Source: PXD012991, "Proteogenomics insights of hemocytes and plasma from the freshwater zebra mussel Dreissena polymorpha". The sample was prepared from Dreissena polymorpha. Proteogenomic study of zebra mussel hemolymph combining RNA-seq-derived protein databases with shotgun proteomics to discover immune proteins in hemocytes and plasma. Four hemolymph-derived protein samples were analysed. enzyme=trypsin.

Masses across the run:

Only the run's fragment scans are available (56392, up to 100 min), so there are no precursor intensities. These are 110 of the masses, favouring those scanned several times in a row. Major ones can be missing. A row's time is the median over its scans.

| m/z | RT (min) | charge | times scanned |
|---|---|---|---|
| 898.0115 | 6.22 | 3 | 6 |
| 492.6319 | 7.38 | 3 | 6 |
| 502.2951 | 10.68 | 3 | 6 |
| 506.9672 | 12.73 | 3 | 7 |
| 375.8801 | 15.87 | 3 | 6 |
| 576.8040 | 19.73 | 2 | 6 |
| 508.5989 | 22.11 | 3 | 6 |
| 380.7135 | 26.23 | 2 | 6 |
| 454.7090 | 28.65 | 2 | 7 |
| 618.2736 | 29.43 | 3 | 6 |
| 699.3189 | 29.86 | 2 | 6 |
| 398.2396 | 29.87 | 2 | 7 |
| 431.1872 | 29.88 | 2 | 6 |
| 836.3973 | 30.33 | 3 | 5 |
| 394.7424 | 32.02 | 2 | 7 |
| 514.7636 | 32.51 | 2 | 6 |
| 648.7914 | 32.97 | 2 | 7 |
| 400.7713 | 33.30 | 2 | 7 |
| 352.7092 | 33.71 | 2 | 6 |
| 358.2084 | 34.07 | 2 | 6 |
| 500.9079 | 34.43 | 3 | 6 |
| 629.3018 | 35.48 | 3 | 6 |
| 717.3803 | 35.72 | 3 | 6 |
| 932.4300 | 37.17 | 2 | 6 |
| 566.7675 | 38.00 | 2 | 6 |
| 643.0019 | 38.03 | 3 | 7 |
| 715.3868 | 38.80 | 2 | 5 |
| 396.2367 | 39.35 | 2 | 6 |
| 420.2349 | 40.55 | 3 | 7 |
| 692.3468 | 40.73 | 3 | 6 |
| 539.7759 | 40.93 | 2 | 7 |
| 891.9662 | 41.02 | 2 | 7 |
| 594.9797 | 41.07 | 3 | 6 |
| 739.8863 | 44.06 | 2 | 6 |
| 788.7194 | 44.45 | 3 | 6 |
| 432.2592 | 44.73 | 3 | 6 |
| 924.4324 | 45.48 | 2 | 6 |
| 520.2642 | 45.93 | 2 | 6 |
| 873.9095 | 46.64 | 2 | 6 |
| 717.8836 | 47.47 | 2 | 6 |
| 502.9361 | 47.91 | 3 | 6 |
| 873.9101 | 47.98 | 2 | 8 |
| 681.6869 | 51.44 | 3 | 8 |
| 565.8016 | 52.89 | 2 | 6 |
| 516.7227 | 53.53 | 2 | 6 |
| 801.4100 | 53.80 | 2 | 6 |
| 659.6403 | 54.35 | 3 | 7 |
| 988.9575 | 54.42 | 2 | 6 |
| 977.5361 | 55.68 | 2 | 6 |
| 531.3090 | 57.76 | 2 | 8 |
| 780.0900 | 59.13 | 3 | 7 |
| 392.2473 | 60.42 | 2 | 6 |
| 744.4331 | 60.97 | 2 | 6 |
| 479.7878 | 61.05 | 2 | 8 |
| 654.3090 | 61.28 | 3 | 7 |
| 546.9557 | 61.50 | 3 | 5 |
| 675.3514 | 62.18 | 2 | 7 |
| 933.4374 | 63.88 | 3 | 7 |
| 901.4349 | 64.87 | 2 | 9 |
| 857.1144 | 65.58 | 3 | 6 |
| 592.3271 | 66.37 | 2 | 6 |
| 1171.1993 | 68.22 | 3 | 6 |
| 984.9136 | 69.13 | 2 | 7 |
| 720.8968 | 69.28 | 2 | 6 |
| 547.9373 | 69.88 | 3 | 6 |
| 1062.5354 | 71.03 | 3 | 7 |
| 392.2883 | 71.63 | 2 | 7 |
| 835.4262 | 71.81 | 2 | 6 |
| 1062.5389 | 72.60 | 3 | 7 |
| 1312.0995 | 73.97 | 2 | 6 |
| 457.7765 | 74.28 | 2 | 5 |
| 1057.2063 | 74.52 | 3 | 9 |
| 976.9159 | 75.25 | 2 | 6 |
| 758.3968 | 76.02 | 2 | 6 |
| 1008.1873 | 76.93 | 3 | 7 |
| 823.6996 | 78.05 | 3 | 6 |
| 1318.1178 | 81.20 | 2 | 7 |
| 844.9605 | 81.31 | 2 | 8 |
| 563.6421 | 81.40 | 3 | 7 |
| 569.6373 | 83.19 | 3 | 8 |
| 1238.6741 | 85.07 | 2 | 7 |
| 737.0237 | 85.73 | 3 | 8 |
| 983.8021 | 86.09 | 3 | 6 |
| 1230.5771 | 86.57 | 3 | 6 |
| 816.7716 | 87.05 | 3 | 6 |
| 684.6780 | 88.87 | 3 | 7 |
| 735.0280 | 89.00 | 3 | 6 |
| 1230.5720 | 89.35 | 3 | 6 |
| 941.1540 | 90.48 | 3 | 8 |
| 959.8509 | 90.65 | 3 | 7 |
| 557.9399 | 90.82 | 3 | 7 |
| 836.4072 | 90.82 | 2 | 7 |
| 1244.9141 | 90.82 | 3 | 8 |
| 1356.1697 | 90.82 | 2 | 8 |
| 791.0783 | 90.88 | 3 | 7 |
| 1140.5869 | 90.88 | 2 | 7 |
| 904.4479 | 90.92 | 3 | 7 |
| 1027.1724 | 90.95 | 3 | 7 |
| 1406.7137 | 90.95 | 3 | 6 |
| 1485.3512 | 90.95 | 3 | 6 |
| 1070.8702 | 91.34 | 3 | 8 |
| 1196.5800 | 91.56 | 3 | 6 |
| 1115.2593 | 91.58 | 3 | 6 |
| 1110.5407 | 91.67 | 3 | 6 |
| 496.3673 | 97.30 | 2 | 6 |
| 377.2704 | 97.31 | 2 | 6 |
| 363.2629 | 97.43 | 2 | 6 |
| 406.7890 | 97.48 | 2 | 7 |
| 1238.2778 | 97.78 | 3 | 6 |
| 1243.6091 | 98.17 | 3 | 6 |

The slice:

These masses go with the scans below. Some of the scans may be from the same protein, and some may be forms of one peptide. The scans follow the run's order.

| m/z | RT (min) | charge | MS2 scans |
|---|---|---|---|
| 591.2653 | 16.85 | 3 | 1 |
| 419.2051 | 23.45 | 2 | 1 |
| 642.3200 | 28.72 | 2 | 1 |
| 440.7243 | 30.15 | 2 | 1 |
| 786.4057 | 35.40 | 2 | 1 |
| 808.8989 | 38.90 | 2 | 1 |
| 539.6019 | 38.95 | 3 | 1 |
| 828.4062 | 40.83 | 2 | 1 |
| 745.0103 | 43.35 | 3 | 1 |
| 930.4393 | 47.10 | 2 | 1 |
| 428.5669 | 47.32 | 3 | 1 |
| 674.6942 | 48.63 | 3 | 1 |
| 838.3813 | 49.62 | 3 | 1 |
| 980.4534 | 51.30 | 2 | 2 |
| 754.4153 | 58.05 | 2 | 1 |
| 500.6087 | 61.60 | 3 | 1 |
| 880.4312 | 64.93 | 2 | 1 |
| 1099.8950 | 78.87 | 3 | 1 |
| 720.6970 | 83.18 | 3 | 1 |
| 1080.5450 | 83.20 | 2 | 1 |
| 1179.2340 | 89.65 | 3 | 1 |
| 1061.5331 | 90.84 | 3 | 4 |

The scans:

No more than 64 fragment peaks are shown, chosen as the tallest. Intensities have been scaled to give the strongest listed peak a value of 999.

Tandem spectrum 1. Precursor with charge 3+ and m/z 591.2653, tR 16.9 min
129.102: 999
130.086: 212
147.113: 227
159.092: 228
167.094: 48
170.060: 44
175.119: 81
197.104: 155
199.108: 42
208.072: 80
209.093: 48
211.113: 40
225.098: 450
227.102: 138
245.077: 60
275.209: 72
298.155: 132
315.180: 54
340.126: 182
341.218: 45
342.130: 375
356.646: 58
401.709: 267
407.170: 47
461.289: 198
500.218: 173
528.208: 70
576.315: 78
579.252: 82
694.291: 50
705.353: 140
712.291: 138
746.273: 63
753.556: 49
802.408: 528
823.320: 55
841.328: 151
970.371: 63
Top candidate: SHDKEDEEPEDWKK
Assignment confidence: 0.99
From: Uncharacterized protein (DPMN_045064, A0A9D4HX05)
Explained peaks: 129.102 y1-18; 802.408 y6; 225.098 b2; 342.130 internal PED; 401.709 y6^2; 159.092 immonium W; 147.113 y1; 130.086 y1-17; 461.289 y3; 340.126 b3; 197.104 a2; 841.328 b7; 705.353 y5; 712.291 b6; 227.102 internal EP; 579.252 b5-18; 576.315 y4; 275.209 y2; 528.208 internal PEDW; 970.371 b8; 245.077 internal ED; 356.646 b6^2; 823.320 b7-18; 315.180 internal WK; 209.093 internal EP-18; 199.108 internal EP-28

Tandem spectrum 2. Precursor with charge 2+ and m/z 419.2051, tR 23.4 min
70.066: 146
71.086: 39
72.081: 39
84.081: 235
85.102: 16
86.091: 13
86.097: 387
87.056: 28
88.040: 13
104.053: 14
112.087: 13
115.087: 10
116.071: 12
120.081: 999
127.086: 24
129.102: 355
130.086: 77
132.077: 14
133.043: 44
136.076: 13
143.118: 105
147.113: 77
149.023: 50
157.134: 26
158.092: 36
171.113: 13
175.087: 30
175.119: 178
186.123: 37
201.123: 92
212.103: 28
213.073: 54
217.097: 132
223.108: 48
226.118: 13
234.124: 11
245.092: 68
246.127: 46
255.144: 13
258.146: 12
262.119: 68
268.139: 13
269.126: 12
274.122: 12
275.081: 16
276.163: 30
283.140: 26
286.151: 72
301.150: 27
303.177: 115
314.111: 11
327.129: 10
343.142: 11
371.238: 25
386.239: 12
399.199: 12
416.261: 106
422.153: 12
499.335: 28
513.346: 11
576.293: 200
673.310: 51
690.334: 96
Top candidate: FNC[Carbamidomethyl]GALR
Assignment confidence: 0.60
From: RING-type E3 ubiquitin transferase (DPMN_161528, A0A9D4EPT3), if the peptide is right
Explained peaks: 120.081 immonium F; 86.097 immonium L/I; 576.293 y5; 175.119 y1; 416.261 y4; 690.334 y6; 262.119 b2; 245.092 b2-17; 673.310 y6-17; 133.043 immonium C(cam); 158.092 y1-17; 87.056 immonium N; 275.081 internal NC[Carbamidomethyl]; 112.087 immonium R-17; 422.153 b3; 234.124 a2

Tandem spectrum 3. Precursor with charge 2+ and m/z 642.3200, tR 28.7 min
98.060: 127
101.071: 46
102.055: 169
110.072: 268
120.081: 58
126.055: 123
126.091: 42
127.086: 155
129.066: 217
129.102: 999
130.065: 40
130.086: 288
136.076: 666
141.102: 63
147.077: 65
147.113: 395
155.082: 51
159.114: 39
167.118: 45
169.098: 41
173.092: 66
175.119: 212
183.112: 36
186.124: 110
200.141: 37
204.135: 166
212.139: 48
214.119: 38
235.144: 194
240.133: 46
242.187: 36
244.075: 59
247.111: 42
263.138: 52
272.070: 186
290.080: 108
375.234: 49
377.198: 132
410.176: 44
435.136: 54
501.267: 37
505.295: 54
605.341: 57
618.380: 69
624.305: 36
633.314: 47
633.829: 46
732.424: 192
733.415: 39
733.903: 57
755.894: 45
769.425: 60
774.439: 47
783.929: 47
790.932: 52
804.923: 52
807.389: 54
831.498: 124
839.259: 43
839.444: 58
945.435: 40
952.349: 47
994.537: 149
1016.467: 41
Top candidate: EC[Carbamidomethyl]YVNLKTEK
Assignment confidence: 0.99
From: Uncharacterized protein (DPMN_045064, A0A9D4HX05)
Explained peaks: 129.102 y1-18; 136.076 immonium Y; 147.113 y1; 130.086 y1-17; 732.424 y6; 272.070 b2-18; 102.055 a1; 377.198 y3; 831.498 y7; 290.080 b2; 618.380 y5; 505.295 y4; 435.136 b3-18; 633.314 prec-18^2

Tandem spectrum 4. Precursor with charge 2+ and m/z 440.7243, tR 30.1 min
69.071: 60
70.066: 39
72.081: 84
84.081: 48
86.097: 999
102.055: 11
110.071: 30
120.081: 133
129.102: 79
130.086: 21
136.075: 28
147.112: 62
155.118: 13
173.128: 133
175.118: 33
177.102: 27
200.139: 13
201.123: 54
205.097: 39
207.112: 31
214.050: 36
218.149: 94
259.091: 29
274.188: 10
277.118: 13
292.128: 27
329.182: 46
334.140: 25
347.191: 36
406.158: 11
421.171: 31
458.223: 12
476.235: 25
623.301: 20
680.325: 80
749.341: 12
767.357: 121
Top candidate: LSQEFEK
Assignment confidence: 0.90
From: Uncharacterized protein (DPMN_064847, A0A9D4CCZ6)
Explained peaks: 86.097 immonium L/I; 120.081 immonium F; 173.128 a2; 767.357 y6; 680.325 y5; 129.102 y1-18; 147.112 y1; 201.123 b2; 84.081 immonium K-17; 329.182 b3; 130.086 y1-17; 277.118 internal EF; 458.223 b4; 749.341 y6-18; 102.055 immonium E; 406.158 internal EFE

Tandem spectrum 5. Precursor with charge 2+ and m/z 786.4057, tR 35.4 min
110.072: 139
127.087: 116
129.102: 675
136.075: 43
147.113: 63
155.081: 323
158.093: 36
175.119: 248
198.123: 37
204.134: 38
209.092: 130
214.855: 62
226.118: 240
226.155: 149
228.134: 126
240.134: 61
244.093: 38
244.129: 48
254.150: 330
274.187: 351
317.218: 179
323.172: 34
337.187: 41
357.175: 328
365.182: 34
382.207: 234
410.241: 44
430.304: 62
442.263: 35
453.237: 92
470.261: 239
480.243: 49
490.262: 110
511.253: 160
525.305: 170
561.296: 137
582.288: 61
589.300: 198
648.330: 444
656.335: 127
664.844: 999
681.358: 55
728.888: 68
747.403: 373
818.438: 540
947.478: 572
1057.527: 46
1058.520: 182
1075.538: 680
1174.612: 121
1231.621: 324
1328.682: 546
Top candidate: DKPGVQEAVSASEVR
Assignment confidence: 0.99
From: CYTH domain-containing protein (DPMN_175739, A0A9D4E7V0)
Explained peaks: 664.844 y13^2; 1075.538 y10; 947.478 y9; 1328.682 y13; 818.438 y8; 648.330 y6; 747.403 y7; 274.187 y2; 254.150 internal PGV; 357.175 internal VQE; 1231.621 y12; 155.081 internal PG; 175.119 y1; 226.118 b2-18; 382.207 internal PGVQ; 1058.520 y10-17; 511.253 internal PGVQE; 226.155 internal KP; 561.296 y5; 656.335 y13-17^2; 228.134 internal VQ; 1174.612 y11; 127.087 internal PG-28; 490.262 y4; 728.888 y14^2; 582.288 internal PGVQEA; 480.243 b5-17; 244.129 b2; 1057.527 y10-18; 158.093 y1-17; 323.172 b3-18

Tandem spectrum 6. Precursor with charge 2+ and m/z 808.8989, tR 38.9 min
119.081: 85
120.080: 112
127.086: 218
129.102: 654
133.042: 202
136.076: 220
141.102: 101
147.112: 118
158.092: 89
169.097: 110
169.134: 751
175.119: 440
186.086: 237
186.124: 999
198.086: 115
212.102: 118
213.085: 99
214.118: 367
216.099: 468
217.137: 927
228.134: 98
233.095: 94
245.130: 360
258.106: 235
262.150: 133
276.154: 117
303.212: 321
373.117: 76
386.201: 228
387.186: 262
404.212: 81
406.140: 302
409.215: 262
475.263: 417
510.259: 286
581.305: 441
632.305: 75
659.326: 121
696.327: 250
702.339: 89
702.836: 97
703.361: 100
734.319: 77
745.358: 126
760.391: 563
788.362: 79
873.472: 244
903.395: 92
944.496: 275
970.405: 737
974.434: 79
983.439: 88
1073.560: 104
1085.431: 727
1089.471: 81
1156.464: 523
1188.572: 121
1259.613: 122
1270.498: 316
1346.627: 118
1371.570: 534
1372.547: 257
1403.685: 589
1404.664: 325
Top candidate: NVGSADEALGLDGDRK
Assignment confidence: 0.99
From: CYTH domain-containing protein (DPMN_175739, A0A9D4E7V0)
Explained peaks: 186.124 a2; 129.102 y1-18; 1403.685 y14; 760.391 y7; 216.099 internal GSA; 475.263 y4; 214.118 b2; 303.212 y2; 873.472 y8; 1259.613 y12; 1188.572 y11; 147.112 y1; 198.086 internal GSA-18; 1073.560 y10; 703.361 y6; 702.836 y14^2 13C; 702.339 y14^2

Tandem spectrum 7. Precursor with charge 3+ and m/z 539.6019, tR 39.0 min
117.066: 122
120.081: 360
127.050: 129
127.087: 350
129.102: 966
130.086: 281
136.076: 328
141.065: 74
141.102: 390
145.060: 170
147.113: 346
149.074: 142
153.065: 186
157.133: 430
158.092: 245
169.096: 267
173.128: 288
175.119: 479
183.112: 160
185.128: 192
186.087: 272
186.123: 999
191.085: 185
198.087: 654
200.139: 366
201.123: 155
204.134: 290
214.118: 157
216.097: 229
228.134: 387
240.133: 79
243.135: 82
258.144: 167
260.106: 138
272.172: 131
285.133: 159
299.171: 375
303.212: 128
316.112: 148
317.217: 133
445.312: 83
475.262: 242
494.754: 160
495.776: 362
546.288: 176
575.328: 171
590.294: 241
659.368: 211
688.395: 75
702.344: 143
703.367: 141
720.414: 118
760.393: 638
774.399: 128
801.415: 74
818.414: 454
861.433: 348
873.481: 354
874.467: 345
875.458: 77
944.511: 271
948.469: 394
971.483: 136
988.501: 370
Same neutral mass as scan 6, in a different charge state and at about the same time. The peaks in common include that scan's b2, y1, y2, y4, y6, y7, y8 and y14^2.
Top candidate: NVGSADEALGLDGDRK
Assignment confidence: 0.99
From: CYTH domain-containing protein (DPMN_175739, A0A9D4E7V0)
Explained peaks: 186.123 a2; 129.102 y1-18; 760.393 y7; 873.481 y8; 147.113 y1; 130.086 y1-17; 944.511 y9; 475.262 y4; 590.294 y5; 214.118 b2; 316.112 internal ADE; 702.344 y14^2; 703.367 y6; 303.212 y2
Likely interfering peptide: GSALNALNGENEKLGK (3+, m/z 538.95): 145.060 b2; 204.134 y2; 216.097 b3; 317.217 y3; 445.312 y4; 688.395 y6; 874.467 y8; 988.501 y9

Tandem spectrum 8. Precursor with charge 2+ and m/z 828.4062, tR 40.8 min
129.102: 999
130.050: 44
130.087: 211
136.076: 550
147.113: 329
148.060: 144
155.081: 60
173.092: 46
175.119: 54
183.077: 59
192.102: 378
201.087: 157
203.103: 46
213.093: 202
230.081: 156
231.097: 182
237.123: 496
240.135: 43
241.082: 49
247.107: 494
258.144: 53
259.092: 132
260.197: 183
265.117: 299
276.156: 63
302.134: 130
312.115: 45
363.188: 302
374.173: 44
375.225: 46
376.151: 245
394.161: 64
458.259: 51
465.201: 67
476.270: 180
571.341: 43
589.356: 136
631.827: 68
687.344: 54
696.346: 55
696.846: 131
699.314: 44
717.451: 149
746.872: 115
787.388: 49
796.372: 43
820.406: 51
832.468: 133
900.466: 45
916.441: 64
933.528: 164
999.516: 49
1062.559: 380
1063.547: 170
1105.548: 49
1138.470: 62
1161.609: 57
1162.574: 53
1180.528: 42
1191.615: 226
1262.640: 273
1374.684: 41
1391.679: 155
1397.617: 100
Top candidate: YTEAEETDKILSEK
Assignment confidence: 0.99
From: CYTH domain-containing protein (DPMN_175739, A0A9D4E7V0)
Explained peaks: 129.102 y1-18; 136.076 immonium Y; 237.123 a2; 247.107 b2-18; 1062.559 y9; 147.113 y1; 363.188 y3; 265.117 b2; 1262.640 y11; 376.151 b3-18; 1191.615 y10; 130.087 y1-17; 231.097 internal TE; 476.270 y4; 933.528 y8; 201.087 internal EA; 1391.679 y12; 717.451 y6; 589.356 y5; 832.468 y7; 259.092 internal EE; 302.134 internal TEA; 746.872 y13^2; 631.827 y11^2; 465.201 b4; 394.161 b3; 276.156 y2; 183.077 internal EA-18; 696.346 y12^2; 687.344 y12-18^2; 258.144 y2-18; 458.259 y4-18; 241.082 internal EE-18; 203.103 internal TE-28; 173.092 internal EA-28; 571.341 y5-18; 1180.528 b10; 1374.684 y12-17

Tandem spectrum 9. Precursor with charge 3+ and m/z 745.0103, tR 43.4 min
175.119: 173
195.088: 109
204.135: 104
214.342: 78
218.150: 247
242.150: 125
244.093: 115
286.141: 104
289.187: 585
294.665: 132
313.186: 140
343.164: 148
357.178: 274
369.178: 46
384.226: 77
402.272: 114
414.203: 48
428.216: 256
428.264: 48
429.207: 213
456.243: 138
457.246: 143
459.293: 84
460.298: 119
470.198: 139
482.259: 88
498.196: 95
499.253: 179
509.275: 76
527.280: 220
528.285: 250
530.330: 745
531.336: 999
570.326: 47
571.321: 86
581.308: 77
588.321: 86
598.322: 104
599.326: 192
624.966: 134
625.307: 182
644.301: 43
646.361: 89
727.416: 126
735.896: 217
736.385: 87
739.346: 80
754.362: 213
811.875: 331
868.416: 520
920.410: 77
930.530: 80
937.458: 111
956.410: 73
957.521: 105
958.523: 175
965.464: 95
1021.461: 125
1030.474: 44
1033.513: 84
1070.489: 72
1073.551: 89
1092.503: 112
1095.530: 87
Top candidate: SSEGHLDEEAQTFVDRQER
Assignment confidence: 0.90
From: CYTH domain-containing protein (DPMN_175739, A0A9D4E7V0)
Explained peaks: 868.416 y14^2; 811.875 y13^2; 754.362 y12^2; 175.119 y1; 470.198 a5; 294.665 y4^2; 1021.461 y17-17^2; 965.464 y16^2; 498.196 b5; 588.321 y4; 1033.513 y8-17

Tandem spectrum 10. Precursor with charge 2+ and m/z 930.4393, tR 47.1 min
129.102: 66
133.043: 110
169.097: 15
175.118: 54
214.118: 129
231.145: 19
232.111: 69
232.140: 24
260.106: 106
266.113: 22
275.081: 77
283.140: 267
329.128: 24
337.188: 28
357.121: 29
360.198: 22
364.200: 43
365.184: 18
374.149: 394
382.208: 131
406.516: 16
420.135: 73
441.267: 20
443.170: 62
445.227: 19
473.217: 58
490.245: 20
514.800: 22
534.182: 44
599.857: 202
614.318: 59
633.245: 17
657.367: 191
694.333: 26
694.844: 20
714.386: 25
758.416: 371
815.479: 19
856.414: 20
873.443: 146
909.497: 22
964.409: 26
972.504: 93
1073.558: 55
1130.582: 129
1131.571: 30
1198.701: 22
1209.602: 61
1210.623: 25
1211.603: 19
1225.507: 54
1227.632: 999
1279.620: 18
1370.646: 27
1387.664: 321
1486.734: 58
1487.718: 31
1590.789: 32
Top candidate: VNC[Carbamidomethyl]VC[Carbamidomethyl]PGTVDTPSLQGR
Assignment confidence: 0.99
From: Dehydrogenase/reductase SDR family member 6 (DPMN_040929, A0A9D4CWX6)
Explained peaks: 1227.632 y12; 374.149 b3; 758.416 y7; 1387.664 y13; 657.367 y6; 873.443 y8; 1130.582 y11; 214.118 b2; 133.043 immonium C(cam); 260.106 internal C[Carbamidomethyl]V; 972.504 y9; 275.081 internal NC[Carbamidomethyl]; 420.135 internal C[Carbamidomethyl]VC[Carbamidomethyl]; 232.111 internal C[Carbamidomethyl]V-28; 614.318 y12^2; 473.217 b4; 1486.734 y14; 1073.558 y10; 175.118 y1; 534.182 internal NC[Carbamidomethyl]VC[Carbamidomethyl]; 357.121 b3-17; 1370.646 y13-17; 694.333 y13^2; 232.140 y2; 360.198 y3; 856.414 y8-17; 633.245 b5

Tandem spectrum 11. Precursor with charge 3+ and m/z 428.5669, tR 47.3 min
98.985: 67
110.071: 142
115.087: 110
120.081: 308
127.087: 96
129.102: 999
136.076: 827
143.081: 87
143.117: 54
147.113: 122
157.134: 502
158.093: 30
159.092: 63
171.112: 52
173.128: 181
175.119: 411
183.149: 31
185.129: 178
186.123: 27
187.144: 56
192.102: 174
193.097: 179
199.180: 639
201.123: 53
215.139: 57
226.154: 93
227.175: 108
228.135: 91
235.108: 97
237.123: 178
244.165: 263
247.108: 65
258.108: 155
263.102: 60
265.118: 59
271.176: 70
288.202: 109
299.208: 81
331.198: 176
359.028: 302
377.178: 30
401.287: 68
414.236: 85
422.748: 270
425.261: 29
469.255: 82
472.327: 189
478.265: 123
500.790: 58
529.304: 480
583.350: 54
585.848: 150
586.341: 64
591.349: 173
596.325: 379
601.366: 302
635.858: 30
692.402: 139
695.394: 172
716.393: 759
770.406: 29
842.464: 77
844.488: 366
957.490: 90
Top candidate: ALAADFVGNHIR
Assignment confidence: 0.99
From: Dehydrogenase/reductase SDR family member 6 (DPMN_040929, A0A9D4CWX6)
Explained peaks: 157.134 a2; 175.119 y1; 596.325 y5; 120.081 immonium F; 185.129 b2; 695.394 y6; 258.108 internal AAD; 110.071 immonium H; 288.202 y2; 957.490 y8; 842.464 y7; 271.176 y2-17; 158.093 y1-17; 425.261 y3

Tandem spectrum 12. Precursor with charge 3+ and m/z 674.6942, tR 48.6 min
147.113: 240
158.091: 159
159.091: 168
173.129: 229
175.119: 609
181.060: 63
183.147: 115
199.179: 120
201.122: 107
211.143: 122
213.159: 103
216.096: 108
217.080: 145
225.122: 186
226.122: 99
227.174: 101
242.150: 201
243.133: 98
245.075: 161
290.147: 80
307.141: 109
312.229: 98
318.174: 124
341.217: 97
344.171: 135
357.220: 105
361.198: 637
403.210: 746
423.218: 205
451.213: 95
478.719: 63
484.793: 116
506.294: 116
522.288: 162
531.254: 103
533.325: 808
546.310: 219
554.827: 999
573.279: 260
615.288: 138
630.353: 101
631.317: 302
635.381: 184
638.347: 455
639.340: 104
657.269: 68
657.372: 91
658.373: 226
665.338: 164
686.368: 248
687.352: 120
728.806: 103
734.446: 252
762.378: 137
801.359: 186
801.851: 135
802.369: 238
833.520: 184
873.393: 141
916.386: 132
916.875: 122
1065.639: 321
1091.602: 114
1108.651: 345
Top candidate: AKRDESDATSQVVIVFEK
Assignment confidence: 0.90
From: CYTH domain-containing protein (DPMN_175739, A0A9D4E7V0)
Explained peaks: 734.446 y6; 147.113 y1; 802.369 b7; 423.218 y3; 635.381 y5; 833.520 y7; 522.288 y4; 873.393 b8; 344.171 b6^2; 687.352 b6; 531.254 b10^2; 478.719 b9-18^2

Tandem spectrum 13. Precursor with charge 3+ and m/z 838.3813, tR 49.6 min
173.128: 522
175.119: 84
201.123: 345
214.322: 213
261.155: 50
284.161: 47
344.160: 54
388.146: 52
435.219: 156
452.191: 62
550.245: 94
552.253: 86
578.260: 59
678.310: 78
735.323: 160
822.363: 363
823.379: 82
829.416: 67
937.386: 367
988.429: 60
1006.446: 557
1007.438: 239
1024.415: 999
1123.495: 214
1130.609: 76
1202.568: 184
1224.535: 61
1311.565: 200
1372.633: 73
Top candidate: SLFGENDKDPVSTVSDSGQDSSNK
Assignment confidence: 0.99
From: CYTH domain-containing protein (DPMN_175739, A0A9D4E7V0)
Explained peaks: 1024.415 y10; 1006.446 b9; 173.128 a2; 937.386 y9; 822.363 y8; 201.123 b2; 1123.495 y11; 1311.565 y13; 1202.568 b11; 735.323 y7; 435.219 y4; 550.245 y5; 552.253 b10^2; 678.310 y6; 1372.633 b13-18; 1224.535 y12; 988.429 b9-18; 388.146 internal DSGQ; 261.155 y2; 284.161 internal PVS

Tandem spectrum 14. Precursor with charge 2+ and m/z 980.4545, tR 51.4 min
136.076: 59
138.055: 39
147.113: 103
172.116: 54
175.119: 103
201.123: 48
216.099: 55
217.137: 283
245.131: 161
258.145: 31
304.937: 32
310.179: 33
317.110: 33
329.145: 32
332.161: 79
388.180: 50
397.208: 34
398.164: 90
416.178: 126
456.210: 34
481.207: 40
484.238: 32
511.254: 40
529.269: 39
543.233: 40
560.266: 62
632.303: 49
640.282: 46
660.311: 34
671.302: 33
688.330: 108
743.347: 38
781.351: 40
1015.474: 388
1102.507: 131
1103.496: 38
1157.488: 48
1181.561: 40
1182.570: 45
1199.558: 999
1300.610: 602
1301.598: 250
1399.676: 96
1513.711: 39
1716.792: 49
Top candidate: unknown

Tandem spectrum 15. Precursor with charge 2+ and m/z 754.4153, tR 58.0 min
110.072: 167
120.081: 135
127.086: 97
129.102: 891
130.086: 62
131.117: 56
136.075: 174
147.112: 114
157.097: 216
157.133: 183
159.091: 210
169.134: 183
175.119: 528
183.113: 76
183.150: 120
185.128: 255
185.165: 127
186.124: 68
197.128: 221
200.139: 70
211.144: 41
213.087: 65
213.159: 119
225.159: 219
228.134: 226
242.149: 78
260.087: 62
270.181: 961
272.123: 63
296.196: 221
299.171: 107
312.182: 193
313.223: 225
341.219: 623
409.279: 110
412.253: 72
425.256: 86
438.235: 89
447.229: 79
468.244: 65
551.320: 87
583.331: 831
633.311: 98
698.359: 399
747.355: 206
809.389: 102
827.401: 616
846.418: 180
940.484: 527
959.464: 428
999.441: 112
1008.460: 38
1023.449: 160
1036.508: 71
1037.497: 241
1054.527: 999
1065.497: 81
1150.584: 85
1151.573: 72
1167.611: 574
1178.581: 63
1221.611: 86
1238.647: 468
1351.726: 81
Top candidate: GVIALNLEDGTIHR
Assignment confidence: 0.99
From: FAD-dependent oxidoreductase 2 FAD-binding domain-containing protein (DPMN_021445, A0A9D4NIK6)
Explained peaks: 1054.527 y9; 270.181 b3; 129.102 a2; 583.331 y5; 341.219 b4; 827.401 y7; 1167.611 y10; 175.119 y1; 940.484 y8; 1238.647 y11; 698.359 y6; 185.128 internal IA; 1037.497 y9-17; 228.134 internal LN; 313.223 a4; 157.097 b2; 157.133 internal IA-28; 110.072 immonium H; 185.165 internal VI-28; 213.159 internal VI; 299.171 internal ALN; 809.389 y7-18; 551.320 b6-17; 1221.611 y11-17; 1150.584 y10-17; 1351.726 y12; 412.253 internal IALN; 1036.508 y9-18; 200.139 internal LN-28

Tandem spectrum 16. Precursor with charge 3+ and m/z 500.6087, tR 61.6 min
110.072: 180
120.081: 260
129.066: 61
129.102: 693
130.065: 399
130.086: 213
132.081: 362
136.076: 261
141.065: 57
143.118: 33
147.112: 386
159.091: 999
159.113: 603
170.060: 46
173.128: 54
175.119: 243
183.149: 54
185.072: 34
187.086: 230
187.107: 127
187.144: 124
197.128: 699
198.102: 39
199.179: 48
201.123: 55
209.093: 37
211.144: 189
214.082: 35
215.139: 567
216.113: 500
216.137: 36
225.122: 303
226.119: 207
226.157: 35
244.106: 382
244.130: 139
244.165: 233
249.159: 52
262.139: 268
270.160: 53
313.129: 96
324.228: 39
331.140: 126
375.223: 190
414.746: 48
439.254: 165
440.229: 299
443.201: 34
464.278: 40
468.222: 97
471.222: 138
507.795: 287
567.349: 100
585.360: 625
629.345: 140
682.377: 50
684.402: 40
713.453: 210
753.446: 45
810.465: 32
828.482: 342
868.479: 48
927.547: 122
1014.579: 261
Top candidate: ELGWSVDKPLLDK
Assignment confidence: 0.99
From: 26S proteasome regulatory subunit Rpn7 N-terminal domain-containing protein (DPMN_118315, A0A9D4GH60)
Explained peaks: 159.091 immonium W; 129.102 y1-18; 585.360 y5; 159.113 internal SV-28; 215.139 a2; 216.113 internal GW-28; 147.112 y1; 244.106 internal GW; 828.482 y7; 225.122 b2-18; 507.795 y9^2; 262.139 y2; 1014.579 y9; 130.086 y1-17; 713.453 y6; 375.223 y3; 211.144 internal PL; 439.254 internal PLLD; 629.345 y11^2; 244.130 y2-18; 187.107 internal SV; 331.140 internal GWS; 927.547 y8; 567.349 y5-18; 468.222 b4-18; 313.129 internal GWS-18; 183.149 internal PL-28; 414.746 y7^2; 464.278 y8^2; 324.228 internal PLL; 226.157 internal KP; 810.465 y7-18

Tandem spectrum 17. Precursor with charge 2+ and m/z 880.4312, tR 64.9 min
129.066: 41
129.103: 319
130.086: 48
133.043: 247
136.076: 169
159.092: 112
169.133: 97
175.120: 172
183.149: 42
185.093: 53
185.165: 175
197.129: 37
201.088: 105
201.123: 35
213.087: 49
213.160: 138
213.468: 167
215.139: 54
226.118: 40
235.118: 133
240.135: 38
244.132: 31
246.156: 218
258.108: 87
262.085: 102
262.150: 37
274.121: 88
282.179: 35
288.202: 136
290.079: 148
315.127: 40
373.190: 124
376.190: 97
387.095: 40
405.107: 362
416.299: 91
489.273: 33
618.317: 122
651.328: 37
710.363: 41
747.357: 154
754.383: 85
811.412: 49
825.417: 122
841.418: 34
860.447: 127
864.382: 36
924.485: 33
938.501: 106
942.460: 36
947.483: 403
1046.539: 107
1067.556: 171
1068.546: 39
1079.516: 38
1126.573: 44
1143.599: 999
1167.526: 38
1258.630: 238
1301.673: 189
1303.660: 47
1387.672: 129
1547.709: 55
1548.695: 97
Top candidate: VLC[Carbamidomethyl]EDPVSLEELNSR
Assignment confidence: 0.99
From: Rho GTPase-activating protein 7 (DPMN_113419, A0A9D4KHH2)
Explained peaks: 1143.599 y10; 947.483 y8; 405.107 internal C[Carbamidomethyl]ED; 133.043 immonium C(cam); 1258.630 y11; 185.165 a2; 175.120 y1; 747.357 y6; 290.079 internal C[Carbamidomethyl]E; 213.160 b2; 1387.672 y12; 860.447 y7; 373.190 b3; 618.317 y5; 1046.539 y9; 262.085 internal C[Carbamidomethyl]E-28; 376.190 y3; 169.133 internal PV-28; 274.121 internal LC[Carbamidomethyl]; 1547.709 y13; 185.093 internal DP-28; 213.087 internal DP; 1126.573 y10-17; 387.095 internal C[Carbamidomethyl]ED-18; 262.150 y2; 197.129 internal PV; 201.123 internal SL; 489.273 y4

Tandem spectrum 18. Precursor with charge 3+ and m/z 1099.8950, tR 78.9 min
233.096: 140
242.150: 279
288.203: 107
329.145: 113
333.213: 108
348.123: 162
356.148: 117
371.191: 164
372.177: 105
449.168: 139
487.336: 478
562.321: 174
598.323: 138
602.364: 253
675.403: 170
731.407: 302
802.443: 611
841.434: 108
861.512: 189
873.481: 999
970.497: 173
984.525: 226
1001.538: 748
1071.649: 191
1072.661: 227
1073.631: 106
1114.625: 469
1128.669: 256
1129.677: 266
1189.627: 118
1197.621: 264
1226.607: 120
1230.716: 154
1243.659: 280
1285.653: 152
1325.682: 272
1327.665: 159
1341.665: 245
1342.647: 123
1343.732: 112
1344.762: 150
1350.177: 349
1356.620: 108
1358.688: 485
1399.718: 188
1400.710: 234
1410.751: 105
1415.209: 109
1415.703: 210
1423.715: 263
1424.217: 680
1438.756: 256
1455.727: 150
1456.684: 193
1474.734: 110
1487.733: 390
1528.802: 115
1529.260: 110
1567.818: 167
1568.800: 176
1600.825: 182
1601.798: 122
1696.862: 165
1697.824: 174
Top candidate: no peptide assigned

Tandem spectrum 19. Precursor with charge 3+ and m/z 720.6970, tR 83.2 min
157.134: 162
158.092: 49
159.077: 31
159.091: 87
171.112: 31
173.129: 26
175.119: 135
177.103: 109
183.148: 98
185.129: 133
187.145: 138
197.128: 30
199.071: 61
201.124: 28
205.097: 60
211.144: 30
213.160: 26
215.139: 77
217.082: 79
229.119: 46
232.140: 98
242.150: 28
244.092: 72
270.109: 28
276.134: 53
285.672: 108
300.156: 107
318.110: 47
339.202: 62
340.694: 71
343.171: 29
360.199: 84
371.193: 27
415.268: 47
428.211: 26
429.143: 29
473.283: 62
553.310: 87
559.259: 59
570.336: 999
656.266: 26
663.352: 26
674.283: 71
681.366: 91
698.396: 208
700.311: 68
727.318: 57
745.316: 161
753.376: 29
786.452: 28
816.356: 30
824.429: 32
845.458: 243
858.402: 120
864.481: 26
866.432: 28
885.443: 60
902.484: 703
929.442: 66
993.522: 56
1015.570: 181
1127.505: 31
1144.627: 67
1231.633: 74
Top candidate: ALDQMDALASEIGFQPLQGR
Assignment confidence: 0.99
From: CYTH domain-containing protein (DPMN_175739, A0A9D4E7V0)
Explained peaks: 570.336 y5; 902.484 y8; 845.458 y7; 698.396 y6; 1015.570 y9; 157.134 a2; 745.316 b7; 175.119 y1; 185.129 b2; 858.402 b8; 177.103 internal GF-28; 285.672 y5^2; 300.156 b3; 232.140 y2; 183.148 internal PL-28; 681.366 y6-17; 553.310 y5-17; 360.199 y3; 217.082 internal SE; 1231.633 y11; 244.092 internal DQ; 674.283 b6; 929.442 b9; 473.283 y4; 339.202 internal QPL; 199.071 internal SE-18; 205.097 internal GF; 559.259 b5; 276.134 internal FQ; 158.092 y1-17; 318.110 internal MDA; 229.119 internal LD; 171.112 internal IG; 159.077 internal AS; 1127.505 b11-18; 211.144 internal PL; 343.171 y3-17; 242.150 internal LQ; 201.124 internal LD-28; 371.193 internal DALA; 428.211 b4; 656.266 b6-18

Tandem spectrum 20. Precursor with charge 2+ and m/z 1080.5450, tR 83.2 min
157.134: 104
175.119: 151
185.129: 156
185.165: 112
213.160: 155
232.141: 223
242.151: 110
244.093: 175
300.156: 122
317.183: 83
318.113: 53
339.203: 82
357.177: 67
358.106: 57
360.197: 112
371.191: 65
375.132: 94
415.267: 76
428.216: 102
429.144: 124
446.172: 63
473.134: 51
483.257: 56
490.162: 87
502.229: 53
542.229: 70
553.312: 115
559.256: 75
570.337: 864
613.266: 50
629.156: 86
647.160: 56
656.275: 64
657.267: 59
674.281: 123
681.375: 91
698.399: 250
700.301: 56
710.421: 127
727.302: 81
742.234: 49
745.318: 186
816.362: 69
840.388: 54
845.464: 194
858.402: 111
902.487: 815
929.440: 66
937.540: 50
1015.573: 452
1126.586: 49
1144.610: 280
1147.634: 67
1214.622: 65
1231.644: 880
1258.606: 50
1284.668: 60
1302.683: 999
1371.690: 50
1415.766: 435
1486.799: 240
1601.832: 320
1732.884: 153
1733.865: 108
Same neutral mass as scan 19, at another charge and at about the same time. Recurring here: scan 19's y2, y3, y5, y6, y7, y8, y9 and y11.
Top candidate: ALDQMDALASEIGFQPLQGR
Assignment confidence: 0.99
From: CYTH domain-containing protein (DPMN_175739, A0A9D4E7V0)
Explained peaks: 1302.683 y12; 1231.644 y11; 570.337 y5; 902.487 y8; 1015.573 y9; 1415.766 y13; 1601.832 y15; 1144.610 y10; 698.399 y6; 1486.799 y14; 232.141 y2; 845.464 y7; 745.318 b7; 244.093 internal DQ; 185.129 b2; 1732.884 y16; 175.119 y1; 674.281 b6; 300.156 b3; 553.312 y5-17; 360.197 y3; 858.402 b8; 242.151 internal LQ; 157.134 a2; 428.216 b4; 375.132 internal DQM; 681.375 y6-17; 490.162 internal DQMD; 339.203 internal QPL; 727.302 b7-18; 559.256 b5; 542.229 b5-17; 357.177 internal LDQ; 929.440 b9; 1214.622 y11-17; 371.191 internal DALA; 656.275 b6-18; 446.172 internal QMDA; 1284.668 y12-18; 840.388 b8-18; 318.113 internal MDA; 1258.606 b12

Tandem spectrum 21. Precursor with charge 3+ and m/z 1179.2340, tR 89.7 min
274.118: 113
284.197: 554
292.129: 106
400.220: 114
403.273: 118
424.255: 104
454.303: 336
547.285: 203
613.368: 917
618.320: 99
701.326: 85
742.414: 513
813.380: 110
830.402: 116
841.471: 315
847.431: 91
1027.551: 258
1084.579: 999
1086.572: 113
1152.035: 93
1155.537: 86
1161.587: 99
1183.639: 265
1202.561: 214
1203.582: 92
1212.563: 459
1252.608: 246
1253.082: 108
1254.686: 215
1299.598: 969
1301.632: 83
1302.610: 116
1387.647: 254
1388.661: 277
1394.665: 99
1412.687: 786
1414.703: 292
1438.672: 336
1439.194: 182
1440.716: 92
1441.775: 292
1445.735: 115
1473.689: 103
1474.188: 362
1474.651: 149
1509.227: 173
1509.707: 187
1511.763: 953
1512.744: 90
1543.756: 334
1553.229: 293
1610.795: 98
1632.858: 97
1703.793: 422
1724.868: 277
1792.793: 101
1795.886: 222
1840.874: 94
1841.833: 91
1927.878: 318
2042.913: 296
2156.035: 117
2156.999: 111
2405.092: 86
Top candidate: LLGFSAATGDVVTFLDSHC[Carbamidomethyl]EC[Carbamidomethyl]AVGWVEPLLDR as its M+1 isotope
Assignment confidence: 0.99
From: Polypeptide N-acetylgalactosaminyltransferase (DPMN_062132, A0A9D4HJW7)
Explained peaks: 1084.579 y9; 613.368 y5; 284.197 b3; 742.414 y6; 1703.793 y14; 1474.188 y26^2 13C; 1543.756 y13; 1927.878 y16; 841.471 y7; 2042.913 y17; 1414.703 y12; 1183.639 y10; 1027.551 y8; 1387.647 y24^2; 1254.686 y11; 1202.561 y20^2; 1509.227 y27^2; 274.118 internal GFS-18; 292.129 internal GFS; 1473.689 y26^2; 1840.874 y15; 1152.035 y19^2; 1301.632 y22^2

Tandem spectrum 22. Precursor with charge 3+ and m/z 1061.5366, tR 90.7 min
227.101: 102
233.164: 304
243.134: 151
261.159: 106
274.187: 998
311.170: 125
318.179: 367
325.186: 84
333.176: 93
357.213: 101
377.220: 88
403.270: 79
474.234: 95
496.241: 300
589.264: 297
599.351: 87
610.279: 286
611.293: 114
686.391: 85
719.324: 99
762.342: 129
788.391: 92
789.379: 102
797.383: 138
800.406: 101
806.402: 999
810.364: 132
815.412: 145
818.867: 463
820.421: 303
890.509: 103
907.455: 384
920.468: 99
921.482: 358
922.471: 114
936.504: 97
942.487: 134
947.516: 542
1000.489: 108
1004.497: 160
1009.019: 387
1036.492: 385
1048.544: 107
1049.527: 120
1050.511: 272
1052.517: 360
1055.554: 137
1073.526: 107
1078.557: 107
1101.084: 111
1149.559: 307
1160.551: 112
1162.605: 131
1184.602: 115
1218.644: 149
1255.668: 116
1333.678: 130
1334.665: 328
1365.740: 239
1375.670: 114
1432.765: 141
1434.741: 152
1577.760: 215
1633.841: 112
Top candidate: unknown

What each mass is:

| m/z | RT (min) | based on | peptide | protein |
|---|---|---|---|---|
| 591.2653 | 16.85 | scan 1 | SHDKEDEEPEDWKK | Uncharacterized protein (A0A9D4HX05) |
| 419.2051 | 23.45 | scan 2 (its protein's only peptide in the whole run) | FNC[Carbamidomethyl]GALR (uncertain) | RING-type E3 ubiquitin transferase (A0A9D4EPT3), if the peptide is right (rests on one peptide) |
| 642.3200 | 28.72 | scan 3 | EC[Carbamidomethyl]YVNLKTEK | Uncharacterized protein (A0A9D4HX05) |
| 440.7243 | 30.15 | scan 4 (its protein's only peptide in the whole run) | LSQEFEK | Uncharacterized protein (A0A9D4CCZ6) (rests on one peptide) |
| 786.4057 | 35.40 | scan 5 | DKPGVQEAVSASEVR | CYTH domain-containing protein (A0A9D4E7V0) |
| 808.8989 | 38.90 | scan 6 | NVGSADEALGLDGDRK | CYTH domain-containing protein (A0A9D4E7V0) |
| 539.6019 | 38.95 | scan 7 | NVGSADEALGLDGDRK | CYTH domain-containing protein (A0A9D4E7V0) |
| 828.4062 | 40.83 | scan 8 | YTEAEETDKILSEK | CYTH domain-containing protein (A0A9D4E7V0) |
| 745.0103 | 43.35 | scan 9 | SSEGHLDEEAQTFVDRQER | CYTH domain-containing protein (A0A9D4E7V0) |
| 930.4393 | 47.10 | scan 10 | VNC[Carbamidomethyl]VC[Carbamidomethyl]PGTVDTPSLQGR | Dehydrogenase/reductase SDR family member 6 (A0A9D4CWX6) |
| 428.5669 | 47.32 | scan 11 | ALAADFVGNHIR | Dehydrogenase/reductase SDR family member 6 (A0A9D4CWX6) |
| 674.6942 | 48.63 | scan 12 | AKRDESDATSQVVIVFEK | CYTH domain-containing protein (A0A9D4E7V0) |
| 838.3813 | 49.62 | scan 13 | SLFGENDKDPVSTVSDSGQDSSNK | CYTH domain-containing protein (A0A9D4E7V0) |
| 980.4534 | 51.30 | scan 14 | unassigned | - |
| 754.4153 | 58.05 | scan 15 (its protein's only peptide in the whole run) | GVIALNLEDGTIHR | FAD-dependent oxidoreductase 2 FAD-binding domain-containing protein (A0A9D4NIK6) (rests on one peptide) |
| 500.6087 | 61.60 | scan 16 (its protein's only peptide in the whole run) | ELGWSVDKPLLDK | 26S proteasome regulatory subunit Rpn7 N-terminal domain-containing protein (A0A9D4GH60) (rests on one peptide) |
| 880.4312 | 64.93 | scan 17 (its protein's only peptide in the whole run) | VLC[Carbamidomethyl]EDPVSLEELNSR | Rho GTPase-activating protein 7 (A0A9D4KHH2) (rests on one peptide) |
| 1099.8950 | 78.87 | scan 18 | unassigned | - |
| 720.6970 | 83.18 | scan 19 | ALDQMDALASEIGFQPLQGR | CYTH domain-containing protein (A0A9D4E7V0) |
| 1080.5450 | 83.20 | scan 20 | ALDQMDALASEIGFQPLQGR | CYTH domain-containing protein (A0A9D4E7V0) |
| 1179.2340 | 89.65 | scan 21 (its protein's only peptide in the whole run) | LLGFSAATGDVVTFLDSHC[Carbamidomethyl]EC[Carbamidomethyl]AVGWVEPLLDR as its M+1 isotope | Polypeptide N-acetylgalactosaminyltransferase (A0A9D4HJW7) (rests on one peptide) |
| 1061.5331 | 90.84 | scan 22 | unassigned | - |

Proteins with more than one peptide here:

- Scans 1 and 3: 2 peptides of Uncharacterized protein (DPMN_045064, A0A9D4HX05). These scans cover residues 102-115 and 259-268 of its 298 residues.
- Scans 5, 6, 7, 8, 9, 12, 13, 19 and 20: 7 peptides of CYTH domain-containing protein (DPMN_175739, A0A9D4E7V0). These scans cover residues 42-98, 283-300, 339-354, 389-403 and 639-658 of its 658 residues.
- Scans 10 and 11: 2 peptides of Dehydrogenase/reductase SDR family member 6 (DPMN_040929, A0A9D4CWX6). These scans cover residues 159-187 of its 244 residues.